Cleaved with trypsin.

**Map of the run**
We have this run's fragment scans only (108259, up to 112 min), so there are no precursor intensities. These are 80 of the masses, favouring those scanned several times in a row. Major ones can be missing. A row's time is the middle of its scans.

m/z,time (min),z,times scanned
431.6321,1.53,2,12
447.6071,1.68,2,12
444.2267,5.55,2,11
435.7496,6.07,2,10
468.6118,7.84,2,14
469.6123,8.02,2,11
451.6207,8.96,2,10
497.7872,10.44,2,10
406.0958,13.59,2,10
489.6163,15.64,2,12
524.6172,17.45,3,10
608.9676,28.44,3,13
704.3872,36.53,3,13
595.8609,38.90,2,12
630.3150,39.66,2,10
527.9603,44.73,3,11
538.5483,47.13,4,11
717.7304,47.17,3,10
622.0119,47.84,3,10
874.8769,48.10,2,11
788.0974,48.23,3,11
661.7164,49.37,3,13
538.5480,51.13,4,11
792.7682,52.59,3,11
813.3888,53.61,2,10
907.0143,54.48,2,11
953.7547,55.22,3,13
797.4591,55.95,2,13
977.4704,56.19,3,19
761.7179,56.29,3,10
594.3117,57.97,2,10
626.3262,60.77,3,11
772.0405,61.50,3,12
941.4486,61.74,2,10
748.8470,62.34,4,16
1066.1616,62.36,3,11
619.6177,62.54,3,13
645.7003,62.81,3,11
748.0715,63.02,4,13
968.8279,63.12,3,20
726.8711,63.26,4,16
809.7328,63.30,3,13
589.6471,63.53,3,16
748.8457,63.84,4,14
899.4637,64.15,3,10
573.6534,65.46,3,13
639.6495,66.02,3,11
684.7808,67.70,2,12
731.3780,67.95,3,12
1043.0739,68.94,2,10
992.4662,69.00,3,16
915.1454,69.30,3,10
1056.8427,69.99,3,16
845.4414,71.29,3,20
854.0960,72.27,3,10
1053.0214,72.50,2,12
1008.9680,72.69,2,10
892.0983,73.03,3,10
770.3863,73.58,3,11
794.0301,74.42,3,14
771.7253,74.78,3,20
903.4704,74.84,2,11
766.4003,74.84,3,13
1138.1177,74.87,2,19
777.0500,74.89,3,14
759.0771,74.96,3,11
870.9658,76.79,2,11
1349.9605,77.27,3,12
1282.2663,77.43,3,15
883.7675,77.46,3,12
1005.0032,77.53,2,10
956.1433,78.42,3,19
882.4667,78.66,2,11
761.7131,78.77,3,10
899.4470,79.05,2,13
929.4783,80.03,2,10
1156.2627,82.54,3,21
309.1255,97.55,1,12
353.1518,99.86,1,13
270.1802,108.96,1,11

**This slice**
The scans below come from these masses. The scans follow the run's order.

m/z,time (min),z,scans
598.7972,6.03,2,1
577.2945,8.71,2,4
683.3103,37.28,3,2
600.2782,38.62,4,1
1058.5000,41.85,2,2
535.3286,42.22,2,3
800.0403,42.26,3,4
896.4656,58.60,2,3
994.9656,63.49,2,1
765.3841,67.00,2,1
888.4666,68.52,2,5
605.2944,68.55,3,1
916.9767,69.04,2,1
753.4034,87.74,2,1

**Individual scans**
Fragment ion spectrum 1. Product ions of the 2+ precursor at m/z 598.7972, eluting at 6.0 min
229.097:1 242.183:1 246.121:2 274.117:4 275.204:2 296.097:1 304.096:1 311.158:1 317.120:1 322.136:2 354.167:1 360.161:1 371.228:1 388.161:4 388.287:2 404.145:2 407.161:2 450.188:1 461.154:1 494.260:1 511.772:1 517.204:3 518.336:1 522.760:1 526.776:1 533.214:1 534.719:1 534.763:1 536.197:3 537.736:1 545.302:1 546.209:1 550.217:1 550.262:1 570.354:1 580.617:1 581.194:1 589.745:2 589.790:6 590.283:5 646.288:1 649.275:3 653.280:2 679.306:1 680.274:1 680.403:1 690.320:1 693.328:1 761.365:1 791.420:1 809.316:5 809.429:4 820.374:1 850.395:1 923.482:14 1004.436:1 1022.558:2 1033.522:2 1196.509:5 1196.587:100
Ion assignments: y_2 +KK 275.20, y_3 +I 388.29, y_5 +YE 680.40, y_6 +E 809.43, y_7 +N 923.48, y_8 +V 1022.56, y_8++ 511.77, b_2 +[Carbamyl]-MV 274.12, b_3 +N 388.16, b_4 +E 517.20, b_5 +Y 680.27, b_6 +E 809.32, y_6-H2O 791.42, a_2 246.12, a_3 360.16, precursor-H2O++ 589.79, precursor-NH3++ 590.28, precursor 1196.59, int. EIK 371.23, int. NEYE 536.20
Candidates, best first:
#1 [Carbamyl]-MVNEYEIKK (prob. 0.85)
#2 another sequence or form (prob. 0.15)

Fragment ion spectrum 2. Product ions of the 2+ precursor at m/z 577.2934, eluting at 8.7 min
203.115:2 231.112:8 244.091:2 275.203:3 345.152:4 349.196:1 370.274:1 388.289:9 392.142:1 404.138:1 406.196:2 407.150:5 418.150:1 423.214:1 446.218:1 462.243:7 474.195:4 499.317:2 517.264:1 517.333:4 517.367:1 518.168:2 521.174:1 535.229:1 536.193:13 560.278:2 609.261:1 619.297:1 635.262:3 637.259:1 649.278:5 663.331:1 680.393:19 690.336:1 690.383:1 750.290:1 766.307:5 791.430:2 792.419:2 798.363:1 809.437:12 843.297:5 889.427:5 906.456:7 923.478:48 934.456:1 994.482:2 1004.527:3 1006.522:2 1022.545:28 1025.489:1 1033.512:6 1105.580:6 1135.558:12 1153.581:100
Compared with scan 1, the neutral mass is about 43.01 Da lighter. Recurring here: that scan's y_2, y_3, y_5, y_6, y_7 and y_8. Moved by the same mass: that scan's b_2 to 231.11, b_3 to 345.15, b_4 to 474.20, b_5 to 637.26, b_6 to 766.31.
Ion assignments: y_2 +KK 275.20, y_3 +I 388.29, y_4 +E 517.33, y_5 +Y 680.39, y_6 +E 809.44, y_7 +N 923.48, y_7++ 462.24, y_8 +V 1022.55, b_2 +MV 231.11, b_3 +N 345.15, b_4 +E 474.20, b_5 +Y 637.26, b_6 +E 766.31, y_4-H2O 499.32, y_6-H2O 791.43, y_6-NH3 792.42, y_7-NH3 906.46, y_8-H2O 1004.53, precursor 1153.58, int. NE 244.09, int. YEI 406.20, int. NEYE 536.19
Candidates, best first:
#1 MVNEYEIKK (prob. 0.99)

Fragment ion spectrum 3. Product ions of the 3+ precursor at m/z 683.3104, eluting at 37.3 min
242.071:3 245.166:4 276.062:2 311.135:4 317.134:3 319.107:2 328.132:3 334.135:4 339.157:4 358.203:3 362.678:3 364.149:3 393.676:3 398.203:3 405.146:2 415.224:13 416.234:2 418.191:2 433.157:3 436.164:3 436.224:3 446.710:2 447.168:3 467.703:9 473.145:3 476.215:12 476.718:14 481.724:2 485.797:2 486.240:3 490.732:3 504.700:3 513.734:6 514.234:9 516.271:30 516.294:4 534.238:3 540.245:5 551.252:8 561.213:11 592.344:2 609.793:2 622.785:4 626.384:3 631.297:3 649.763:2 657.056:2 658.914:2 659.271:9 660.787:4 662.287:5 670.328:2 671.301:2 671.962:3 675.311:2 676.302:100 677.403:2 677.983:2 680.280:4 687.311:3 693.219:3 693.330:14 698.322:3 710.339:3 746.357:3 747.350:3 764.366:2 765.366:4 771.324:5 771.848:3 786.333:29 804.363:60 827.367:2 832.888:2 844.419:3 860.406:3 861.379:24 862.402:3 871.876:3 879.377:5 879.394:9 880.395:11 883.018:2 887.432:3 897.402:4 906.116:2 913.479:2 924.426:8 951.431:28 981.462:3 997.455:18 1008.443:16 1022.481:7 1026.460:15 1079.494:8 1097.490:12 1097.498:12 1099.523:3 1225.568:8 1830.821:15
Ion assignments: y_3 +NPK 358.20, y_4 +G 415.22, y_5 +T 516.27, y_6 +C[Carbamidomethyl] 676.30, y_7 +Q 804.36, y_8 +F 951.43, y_8++ 476.22, y_9 +A 1022.48, y_16++ 860.41, y_17++ +Q 924.43, b_7 693.33, b_8 +A 764.37, b_9 +D 879.39, b_10 +F 1026.46, b_10++ 513.73, b_11 +A 1097.50, b_12++ +F 622.79, y_4-NH3 398.20, y_6-NH3 659.27, y_7-H2O++ 393.68, y_8-NH3++ 467.70, y_17-NH3 1830.82, b_3-H2O 311.14, b_7-H2O 675.31, b_8-H2O 746.36, b_8-NH3 747.35, b_9-H2O 861.38, b_10-H2O 1008.44, b_11-H2O 1079.49, b_11-H2O++ 540.25, int. C[Carbamidomethyl]TG 319.11, int. FQC[Carbamidomethyl] 436.16, y_8++ iso1 476.72
Candidates, best first:
#1 EAQGGHLADFAFQC[Carbamidomethyl]TGNPK (prob. 0.99)

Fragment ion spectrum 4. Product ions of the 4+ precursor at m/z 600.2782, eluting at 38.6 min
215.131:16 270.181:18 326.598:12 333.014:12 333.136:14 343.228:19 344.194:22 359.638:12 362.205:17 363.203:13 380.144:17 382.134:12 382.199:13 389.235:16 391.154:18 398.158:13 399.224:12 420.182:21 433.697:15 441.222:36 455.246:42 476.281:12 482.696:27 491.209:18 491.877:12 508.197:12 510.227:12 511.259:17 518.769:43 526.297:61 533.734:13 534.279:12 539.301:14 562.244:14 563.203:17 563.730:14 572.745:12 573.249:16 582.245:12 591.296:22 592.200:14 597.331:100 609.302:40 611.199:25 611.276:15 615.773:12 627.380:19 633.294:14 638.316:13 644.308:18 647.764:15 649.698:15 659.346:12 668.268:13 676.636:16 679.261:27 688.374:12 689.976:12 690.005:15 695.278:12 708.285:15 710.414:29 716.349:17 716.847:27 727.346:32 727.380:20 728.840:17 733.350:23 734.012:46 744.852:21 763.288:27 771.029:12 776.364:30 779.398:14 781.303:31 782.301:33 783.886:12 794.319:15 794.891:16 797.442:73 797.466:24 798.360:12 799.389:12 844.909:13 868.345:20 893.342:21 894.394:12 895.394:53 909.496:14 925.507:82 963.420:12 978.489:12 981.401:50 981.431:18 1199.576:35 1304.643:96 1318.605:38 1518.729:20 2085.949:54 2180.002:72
Ion assignments: y_3 +LEK 389.24, y_4 +H 526.30, y_5 +A 597.33, y_6 +I 710.41, y_7 +S 797.44, y_7++ 399.22, y_8 +Q 925.51, y_10++ +YE 609.30, y_11 +S 1304.64, y_13+++ +NI 511.26, y_16+++ +HDE 638.32, y_17+++ +D 676.64, y_19+++ +IG 733.35, y_20+++ +E 776.36, b_9 981.40, y_9-H2O++ 518.77, y_10-H2O 1199.58, y_11-NH3++ 644.31, y_19-H2O 2180.00, b_11-H2O++ 582.25, int. SYE 380.14, int. HDE 382.13, int. SYEQ 508.20
Candidates, best first:
#1 AEIGDHDENISYEQSIAHLEK (prob. 0.99)

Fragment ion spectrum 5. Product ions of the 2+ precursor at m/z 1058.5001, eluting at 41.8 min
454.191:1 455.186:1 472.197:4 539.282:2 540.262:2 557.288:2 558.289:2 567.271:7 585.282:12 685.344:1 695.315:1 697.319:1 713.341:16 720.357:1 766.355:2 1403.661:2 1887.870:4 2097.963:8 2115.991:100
Ion assignments: y_13++ 766.36, y_16 +ENI 1887.87, b_4 472.20, b_5 +I 585.28, b_6 +Q 713.34, b_4-H2O 454.19, b_5-H2O 567.27, a_5 557.29, a_6 685.34
Candidates, best first:
#1 EVENIQPTEEEVNEEISK (prob. 0.60)
#2 another sequence or form (prob. 0.40)

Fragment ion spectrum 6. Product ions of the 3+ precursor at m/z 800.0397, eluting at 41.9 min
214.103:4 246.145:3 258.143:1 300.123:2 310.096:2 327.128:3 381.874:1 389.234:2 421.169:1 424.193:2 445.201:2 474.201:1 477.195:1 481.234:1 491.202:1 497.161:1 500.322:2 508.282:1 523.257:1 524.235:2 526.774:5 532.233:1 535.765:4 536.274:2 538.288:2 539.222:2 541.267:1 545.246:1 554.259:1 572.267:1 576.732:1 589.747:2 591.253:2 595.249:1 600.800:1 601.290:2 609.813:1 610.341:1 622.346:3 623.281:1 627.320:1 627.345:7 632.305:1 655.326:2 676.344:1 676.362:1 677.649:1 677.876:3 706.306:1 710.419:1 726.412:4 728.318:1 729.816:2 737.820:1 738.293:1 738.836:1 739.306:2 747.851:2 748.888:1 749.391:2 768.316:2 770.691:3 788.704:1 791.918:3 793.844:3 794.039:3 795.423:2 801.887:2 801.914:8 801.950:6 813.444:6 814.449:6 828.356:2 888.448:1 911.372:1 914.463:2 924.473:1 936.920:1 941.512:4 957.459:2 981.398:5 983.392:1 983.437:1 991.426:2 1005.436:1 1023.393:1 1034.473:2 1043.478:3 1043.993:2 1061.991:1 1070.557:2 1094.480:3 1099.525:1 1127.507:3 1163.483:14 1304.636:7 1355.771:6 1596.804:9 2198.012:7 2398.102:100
Same neutral mass as scan 4, in a different charge state, but 3 min later. The peaks in common include that scan's b_9, y_3, y_6 and y_11.
Ion assignments: y_3 +LEK 389.23, y_6 +IAH 710.42, y_11 1304.64, y_19 2198.01, y_19++ 1099.53, b_6 623.28, b_7 +D 738.29, b_9 +EN 981.40, b_9++ 491.20, b_10 +I 1094.48, b_11++ +S 591.25, b_17++ 936.92, b_18++ +H 1005.44, b_19++ +L 1061.99, y_2-H2O 258.14, y_4-H2O 508.28, y_10-NH3++ 600.80, y_18-NH3++ 1034.47, b_10-NH3++ 539.22, b_11-H2O 1163.48, b_13-H2O++ 728.32, precursor-H2O+++ 794.04
Candidates, best first:
#1 AEIGDHDENISYEQSIAHLEK (prob. 0.99)

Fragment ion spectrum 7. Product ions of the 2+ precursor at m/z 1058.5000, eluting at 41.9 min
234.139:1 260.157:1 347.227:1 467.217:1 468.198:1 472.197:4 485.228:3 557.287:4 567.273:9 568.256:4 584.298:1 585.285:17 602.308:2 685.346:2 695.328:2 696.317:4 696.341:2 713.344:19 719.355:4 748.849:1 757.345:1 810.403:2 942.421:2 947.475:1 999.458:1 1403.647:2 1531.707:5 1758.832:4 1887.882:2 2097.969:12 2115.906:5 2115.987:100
Ion assignments: y_3 +ISK 347.23, y_6 +NEE 719.36, y_8 +EV 947.48, y_12 1403.65, y_13 +Q 1531.71, y_15 +NI 1758.83, y_16 +E 1887.88, b_4 472.20, b_5 +I 585.29, b_6 +Q 713.34, b_7 +P 810.40, y_13-H2O++ 757.35, b_5-H2O 567.27, b_5-NH3 568.26, b_6-H2O 695.33, b_6-NH3 696.32, a_5 557.29, a_6 685.35, precursor 2115.99
Candidates, best first:
#1 EVENIQPTEEEVNEEISK (prob. 0.99)

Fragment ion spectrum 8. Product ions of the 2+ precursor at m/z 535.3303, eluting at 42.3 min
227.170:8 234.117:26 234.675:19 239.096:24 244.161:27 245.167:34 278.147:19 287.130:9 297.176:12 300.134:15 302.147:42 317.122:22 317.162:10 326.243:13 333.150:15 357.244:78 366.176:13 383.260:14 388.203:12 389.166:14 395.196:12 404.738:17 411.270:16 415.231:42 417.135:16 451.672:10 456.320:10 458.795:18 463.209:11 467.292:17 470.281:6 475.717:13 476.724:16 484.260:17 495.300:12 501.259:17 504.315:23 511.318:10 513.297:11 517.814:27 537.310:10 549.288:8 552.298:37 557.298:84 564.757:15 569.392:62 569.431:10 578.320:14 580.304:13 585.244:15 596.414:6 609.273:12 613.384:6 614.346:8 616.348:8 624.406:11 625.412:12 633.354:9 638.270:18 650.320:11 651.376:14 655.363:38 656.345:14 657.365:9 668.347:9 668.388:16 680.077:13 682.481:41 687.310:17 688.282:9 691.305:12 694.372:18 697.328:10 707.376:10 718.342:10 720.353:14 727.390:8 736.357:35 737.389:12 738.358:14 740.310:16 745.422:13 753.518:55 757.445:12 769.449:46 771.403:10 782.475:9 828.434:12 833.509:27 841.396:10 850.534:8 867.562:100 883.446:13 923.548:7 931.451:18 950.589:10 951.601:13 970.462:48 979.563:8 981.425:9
Ion assignments: y_2 +PK 244.16, y_3 +L 357.24, y_4 +V 456.32, y_5 +L 569.39, y_6 +I 682.48, y_7 +A 753.52, y_8 +N 867.56, b_5 501.26, b_6 +L 614.35, b_9 +VLP 923.55, y_8-NH3 850.53, y_9-H2O 950.59, y_9-NH3 951.60, int. ILV 326.24
Candidates, best first:
#1 TTNAILVLPK (prob. 0.99)

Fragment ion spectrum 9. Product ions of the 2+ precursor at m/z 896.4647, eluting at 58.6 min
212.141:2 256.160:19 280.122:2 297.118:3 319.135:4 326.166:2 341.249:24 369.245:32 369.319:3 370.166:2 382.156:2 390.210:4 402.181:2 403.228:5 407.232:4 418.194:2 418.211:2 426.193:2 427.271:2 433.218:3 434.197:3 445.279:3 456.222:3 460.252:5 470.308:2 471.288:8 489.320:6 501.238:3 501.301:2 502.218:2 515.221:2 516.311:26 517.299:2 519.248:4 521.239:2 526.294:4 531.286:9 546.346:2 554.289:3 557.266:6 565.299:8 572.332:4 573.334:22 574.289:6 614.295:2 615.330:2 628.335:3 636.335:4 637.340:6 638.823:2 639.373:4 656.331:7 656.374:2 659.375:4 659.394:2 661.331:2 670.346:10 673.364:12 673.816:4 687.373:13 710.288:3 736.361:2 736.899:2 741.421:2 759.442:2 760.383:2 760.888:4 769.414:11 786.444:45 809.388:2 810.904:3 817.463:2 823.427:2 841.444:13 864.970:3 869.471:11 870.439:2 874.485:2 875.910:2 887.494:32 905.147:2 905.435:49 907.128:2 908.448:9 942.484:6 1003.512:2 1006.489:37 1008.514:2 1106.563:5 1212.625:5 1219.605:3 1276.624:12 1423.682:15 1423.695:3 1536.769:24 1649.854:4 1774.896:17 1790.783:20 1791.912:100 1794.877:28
Ion assignments: y_3 +LM[Oxidation]K 407.23, y_5 +GT 565.30, y_6 +A 636.34, y_9 +PGD 905.44, y_10 +T 1006.49, y_12 +NV 1219.61, y_13 +G 1276.62, y_13++ 638.82, y_14 +F 1423.68, y_15 +I 1536.77, y_16 +L 1649.85, b_4 369.25, b_5 +F 516.31, b_6 +G 573.33, b_7 +N 687.37, b_8 +V 786.44, b_9 +T 887.49, y_3-NH3 390.21, y_5-CH4SO 501.30, y_10-CH4SO 942.48, y_15-NH3++ 760.38, b_7-NH3 670.35, b_8-NH3 769.41, b_9-H2O 869.47, precursor 1791.91, int. ALIF 445.28, y_15-NH3++ iso1 760.89
Candidates, best first:
#1 AALIFGNVTPGDAGTLM[Oxidation]K (prob. 0.99)

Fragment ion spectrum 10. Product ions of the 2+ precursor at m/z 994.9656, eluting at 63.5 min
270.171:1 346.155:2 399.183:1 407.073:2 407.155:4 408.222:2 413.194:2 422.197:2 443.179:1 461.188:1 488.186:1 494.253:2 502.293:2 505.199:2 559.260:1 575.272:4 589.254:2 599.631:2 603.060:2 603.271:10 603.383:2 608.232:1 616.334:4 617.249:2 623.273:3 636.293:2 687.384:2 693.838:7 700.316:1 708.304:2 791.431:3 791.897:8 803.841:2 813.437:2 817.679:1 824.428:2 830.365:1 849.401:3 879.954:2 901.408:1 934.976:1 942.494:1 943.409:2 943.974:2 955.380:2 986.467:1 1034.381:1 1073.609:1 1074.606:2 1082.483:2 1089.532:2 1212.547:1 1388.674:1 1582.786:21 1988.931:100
Ion assignments: y_4 502.29, y_5 +N 616.33, y_6 +A 687.38, y_9 +EC[Carbamidomethyl]L 1089.53, y_12++ +PEA 693.84, y_14 +PV 1582.79, y_14++ 791.90, y_15++ +D 849.40, b_4 407.16, b_6 +PV 603.27, y_8-H2O 942.49, precursor-NH3++ 986.47, precursor 1988.93
Candidates, best first:
#1 YAGDPVPEAEC[Carbamidomethyl]LANVVER (prob. 0.90)

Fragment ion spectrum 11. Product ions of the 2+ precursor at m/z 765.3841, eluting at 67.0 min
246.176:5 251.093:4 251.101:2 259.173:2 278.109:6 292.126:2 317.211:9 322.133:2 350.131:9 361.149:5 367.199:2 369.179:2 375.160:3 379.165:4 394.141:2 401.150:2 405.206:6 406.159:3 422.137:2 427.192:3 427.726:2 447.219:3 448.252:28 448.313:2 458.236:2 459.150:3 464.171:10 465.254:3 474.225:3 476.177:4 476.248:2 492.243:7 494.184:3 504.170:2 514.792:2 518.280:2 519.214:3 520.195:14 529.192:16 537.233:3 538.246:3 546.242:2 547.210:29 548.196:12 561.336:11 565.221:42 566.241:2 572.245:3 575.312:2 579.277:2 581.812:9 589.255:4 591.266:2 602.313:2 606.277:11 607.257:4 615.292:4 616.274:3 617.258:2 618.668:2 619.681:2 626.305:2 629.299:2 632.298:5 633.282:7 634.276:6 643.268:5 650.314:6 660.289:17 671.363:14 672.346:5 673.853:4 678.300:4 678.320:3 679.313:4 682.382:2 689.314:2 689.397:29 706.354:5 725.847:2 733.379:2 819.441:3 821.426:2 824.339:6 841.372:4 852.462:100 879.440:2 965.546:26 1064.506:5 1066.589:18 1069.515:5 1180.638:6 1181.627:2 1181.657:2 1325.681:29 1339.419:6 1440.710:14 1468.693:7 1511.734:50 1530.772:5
Ion assignments: y_2 +VK 246.18, y_3 +A 317.21, y_4 +M 448.25, y_5 +L 561.34, y_6 +Q 689.40, y_7 +Y 852.46, y_8 +I 965.55, y_9 +T 1066.59, y_10 +N 1180.64, y_11++ +Y 672.35, b_3 +ADY 350.13, b_4 +N 464.17, b_5 +T 565.22, b_6 +I 678.30, b_7 +Y 841.37, y_10-H2O++ 581.81, y_11-H2O 1325.68, y_12-H2O 1440.71, b_5-H2O 547.21, b_5-NH3 548.20, b_6-H2O 660.29, b_7-NH3 824.34, b_9-H2O 1064.51, a_3 322.13, a_6 650.31, int. YN 278.11, int. YQ 292.13, int. YNTI 492.24, int. DYNT 494.18
Candidates, best first:
#1 ADYNTIYQLMAVK (prob. 0.99)

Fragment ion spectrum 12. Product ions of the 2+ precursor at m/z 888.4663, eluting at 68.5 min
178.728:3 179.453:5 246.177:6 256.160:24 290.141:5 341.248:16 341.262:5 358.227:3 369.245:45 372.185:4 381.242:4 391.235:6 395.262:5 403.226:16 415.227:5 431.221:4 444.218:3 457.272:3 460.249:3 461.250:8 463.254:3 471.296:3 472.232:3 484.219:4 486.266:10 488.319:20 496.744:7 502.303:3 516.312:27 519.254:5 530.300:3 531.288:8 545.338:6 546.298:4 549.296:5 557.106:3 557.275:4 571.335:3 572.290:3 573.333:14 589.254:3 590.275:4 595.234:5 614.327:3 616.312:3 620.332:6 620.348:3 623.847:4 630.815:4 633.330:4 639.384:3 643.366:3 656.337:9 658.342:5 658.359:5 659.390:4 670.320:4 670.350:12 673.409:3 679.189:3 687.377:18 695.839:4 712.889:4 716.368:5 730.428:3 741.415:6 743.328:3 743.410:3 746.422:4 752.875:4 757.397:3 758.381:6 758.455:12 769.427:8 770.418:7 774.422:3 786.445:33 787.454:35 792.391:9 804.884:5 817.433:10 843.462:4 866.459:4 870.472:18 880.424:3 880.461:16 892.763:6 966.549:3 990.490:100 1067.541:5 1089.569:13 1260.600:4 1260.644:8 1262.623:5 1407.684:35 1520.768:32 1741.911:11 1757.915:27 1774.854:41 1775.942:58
Relative to scan 9, this peptide measures about 16.00 Da lighter. Shared peaks include that scan's b_4, b_5, b_6, b_7 and b_8. Moved by the same mass: that scan's y_3 to 391.24, y_5 to 549.30, y_6 to 620.35, y_10 to 990.49, y_13 to 1260.64.
Ion assignments: y_3 +LMK 391.24, y_5 +GT 549.30, y_6 +A 620.35, y_8 +GD 792.39, y_10 +TP 990.49, y_11 +V 1089.57, y_13 +GN 1260.64, y_13++ 630.82, y_14 +F 1407.68, y_15 +I 1520.77, y_16++ +L 817.43, b_3 +AAL 256.16, b_4 +I 369.25, b_5 +F 516.31, b_6 +G 573.33, b_7 +N 687.38, b_8 +V 786.45, y_5-H2O 531.29, y_14-NH3++ 695.84, b_7-NH3 670.35, b_8-NH3 769.43, b_9-NH3 870.47, b_10-H2O 966.55, a_5 488.32, a_6 545.34, a_8 758.46, int. GNVT 372.19
Candidates, best first:
#1 AALIFGNVTPGDAGTLMK (prob. 0.99)

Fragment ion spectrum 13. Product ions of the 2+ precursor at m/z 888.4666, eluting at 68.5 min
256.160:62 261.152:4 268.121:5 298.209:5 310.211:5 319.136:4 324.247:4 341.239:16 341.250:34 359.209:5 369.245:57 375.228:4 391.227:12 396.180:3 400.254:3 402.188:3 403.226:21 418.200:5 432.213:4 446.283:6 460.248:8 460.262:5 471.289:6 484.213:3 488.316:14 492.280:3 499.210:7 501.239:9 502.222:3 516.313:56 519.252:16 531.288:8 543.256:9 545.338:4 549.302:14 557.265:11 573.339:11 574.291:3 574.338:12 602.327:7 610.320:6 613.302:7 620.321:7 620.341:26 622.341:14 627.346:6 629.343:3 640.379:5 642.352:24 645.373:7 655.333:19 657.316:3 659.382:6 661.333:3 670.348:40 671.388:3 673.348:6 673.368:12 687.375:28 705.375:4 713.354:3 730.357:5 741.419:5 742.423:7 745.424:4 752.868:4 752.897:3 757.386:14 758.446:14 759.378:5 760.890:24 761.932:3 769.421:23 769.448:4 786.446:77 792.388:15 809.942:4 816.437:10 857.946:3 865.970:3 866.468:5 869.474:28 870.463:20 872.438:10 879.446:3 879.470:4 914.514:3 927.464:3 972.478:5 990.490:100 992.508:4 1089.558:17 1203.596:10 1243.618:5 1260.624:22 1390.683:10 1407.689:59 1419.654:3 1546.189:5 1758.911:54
The same precursor as scan 12 and at about the same time. Shared peaks include scan 12's b_8, y_5, y_6, y_8, y_10, y_11, y_13 and y_14.
Ion assignments: y_4 492.28, y_5 +G 549.30, y_6 +A 620.34, y_8 +GD 792.39, y_10 +TP 990.49, y_11 +V 1089.56, y_12 +N 1203.60, y_13 +G 1260.62, y_14 +F 1407.69, y_15++ +I 760.89, b_3 +AAL 256.16, b_4 +I 369.25, b_5 +F 516.31, b_6 +G 573.34, b_7 +N 687.38, b_8 +V 786.45, y_5-H2O 531.29, y_6-H2O 602.33, y_10-H2O 972.48, y_14-NH3 1390.68, b_7-NH3 670.35, b_8-NH3 769.42, b_9-H2O 869.47, b_9-NH3 870.46, a_4 341.25, a_6 545.34, a_7 659.38, a_8 758.45, precursor-H2O++ 879.47, int. ALI 298.21, int. FGN 319.14, int. PGDAGT 499.21
Candidates, best first:
#1 AALIFGNVTPGDAGTLMK (prob. 0.99)

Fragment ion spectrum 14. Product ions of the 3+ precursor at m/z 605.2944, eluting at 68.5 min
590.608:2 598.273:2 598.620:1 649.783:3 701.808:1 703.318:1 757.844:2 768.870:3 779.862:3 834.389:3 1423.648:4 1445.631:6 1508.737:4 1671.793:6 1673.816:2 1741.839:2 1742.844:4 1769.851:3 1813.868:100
Ion assignments: y_13++ 649.78, y_14 +F 1445.63, y_15++ +I 779.86, y_16 +L 1671.79, y_17 +A 1742.84, b_15 1423.65, precursor 1813.87
Candidates, best first:
#1 AALIFGNVTPGDAGTLMK + a calcium ion in place of two protons (+37.947 Da) (site open) (prob. 0.40)
#2 another sequence or form (prob. 0.60)

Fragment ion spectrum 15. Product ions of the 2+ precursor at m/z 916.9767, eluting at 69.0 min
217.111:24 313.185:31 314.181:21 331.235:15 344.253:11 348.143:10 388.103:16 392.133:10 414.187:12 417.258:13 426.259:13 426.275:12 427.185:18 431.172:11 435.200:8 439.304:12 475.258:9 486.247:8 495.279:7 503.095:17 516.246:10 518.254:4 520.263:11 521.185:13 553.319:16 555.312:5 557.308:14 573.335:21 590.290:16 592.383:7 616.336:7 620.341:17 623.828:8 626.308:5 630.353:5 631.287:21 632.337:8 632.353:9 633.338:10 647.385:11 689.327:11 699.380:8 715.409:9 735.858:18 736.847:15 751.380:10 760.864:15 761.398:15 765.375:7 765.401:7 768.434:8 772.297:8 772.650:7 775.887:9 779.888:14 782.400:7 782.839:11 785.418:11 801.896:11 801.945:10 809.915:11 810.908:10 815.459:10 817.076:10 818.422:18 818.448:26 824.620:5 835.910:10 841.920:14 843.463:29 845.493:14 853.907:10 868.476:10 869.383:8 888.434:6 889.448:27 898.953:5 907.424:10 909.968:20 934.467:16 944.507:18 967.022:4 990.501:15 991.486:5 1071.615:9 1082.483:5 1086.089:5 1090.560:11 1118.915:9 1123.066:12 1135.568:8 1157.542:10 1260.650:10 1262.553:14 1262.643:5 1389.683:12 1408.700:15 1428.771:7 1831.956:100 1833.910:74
Ion assignments: y_6 620.34, y_9 +PGD 889.45, y_10 +T 990.50, y_13 +GNV 1260.65, b_3 +[Carbamidomethyl]-AAL 313.19, b_4 +I 426.28, b_5 +F 573.34, b_6 +G 630.35, b_8 +NV 843.46, b_9 +T 944.51, y_4-NH3 475.26, y_14-H2O 1389.68
Candidates, best first:
#1 [Carbamidomethyl]-AALIFGNVTPGDAGTLMK (prob. 0.40)
#2 another sequence or form (prob. 0.60)

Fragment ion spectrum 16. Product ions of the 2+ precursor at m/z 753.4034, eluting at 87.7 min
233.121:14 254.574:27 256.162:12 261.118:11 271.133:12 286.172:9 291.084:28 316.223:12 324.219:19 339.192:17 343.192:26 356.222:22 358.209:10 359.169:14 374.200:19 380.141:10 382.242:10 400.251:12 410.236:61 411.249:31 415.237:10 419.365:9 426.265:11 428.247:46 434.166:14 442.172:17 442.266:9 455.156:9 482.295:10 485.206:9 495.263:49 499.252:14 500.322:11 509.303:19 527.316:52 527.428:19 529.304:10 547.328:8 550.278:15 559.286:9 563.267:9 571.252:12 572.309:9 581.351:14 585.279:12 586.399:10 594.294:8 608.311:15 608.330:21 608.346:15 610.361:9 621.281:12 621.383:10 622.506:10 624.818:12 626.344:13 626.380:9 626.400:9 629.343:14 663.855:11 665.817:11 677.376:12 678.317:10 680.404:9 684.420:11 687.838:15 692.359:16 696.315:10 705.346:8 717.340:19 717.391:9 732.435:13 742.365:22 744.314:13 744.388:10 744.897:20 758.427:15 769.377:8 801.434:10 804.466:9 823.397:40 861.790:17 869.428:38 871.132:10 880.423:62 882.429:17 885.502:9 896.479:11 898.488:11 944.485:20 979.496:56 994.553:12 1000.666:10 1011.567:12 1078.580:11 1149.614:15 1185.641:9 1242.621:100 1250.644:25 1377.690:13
Ion assignments: y_6 692.36, y_7 +M 823.40, y_8 +G 880.42, y_9 +V 979.50, y_10 +V 1078.58, y_11 +A 1149.61, y_12 +T 1250.64, b_3 +ALA 256.16, b_5 +TA 428.25, b_6 +V 527.32, b_7 +V 626.38, b_5-H2O 410.24, b_6-H2O 509.30, a_5 400.25, precursor-H2O++ 744.39, precursor-NH3++ 744.90
Candidates, best first:
#1 ALATAVVGMVDSIMK (prob. 0.99)

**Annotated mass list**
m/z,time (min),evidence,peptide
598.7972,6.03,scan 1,[Carbamyl]-MVNEYEIKK
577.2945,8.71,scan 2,MVNEYEIKK
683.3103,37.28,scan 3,EAQGGHLADFAFQC[Carbamidomethyl]TGNPK
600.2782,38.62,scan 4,AEIGDHDENISYEQSIAHLEK
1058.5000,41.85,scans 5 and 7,EVENIQPTEEEVNEEISK
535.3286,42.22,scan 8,TTNAILVLPK
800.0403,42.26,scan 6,AEIGDHDENISYEQSIAHLEK
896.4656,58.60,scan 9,AALIFGNVTPGDAGTLM[Oxidation]K
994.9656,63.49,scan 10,YAGDPVPEAEC[Carbamidomethyl]LANVVER
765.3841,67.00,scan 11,ADYNTIYQLMAVK
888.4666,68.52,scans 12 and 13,AALIFGNVTPGDAGTLMK
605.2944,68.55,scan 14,"AALIFGNVTPGDAGTLMK plus a calcium ion in place of two protons (+37.947 Da), site not determined (only a guess)"
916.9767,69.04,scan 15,[Carbamidomethyl]-AALIFGNVTPGDAGTLMK (only a guess)
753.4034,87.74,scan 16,ALATAVVGMVDSIMK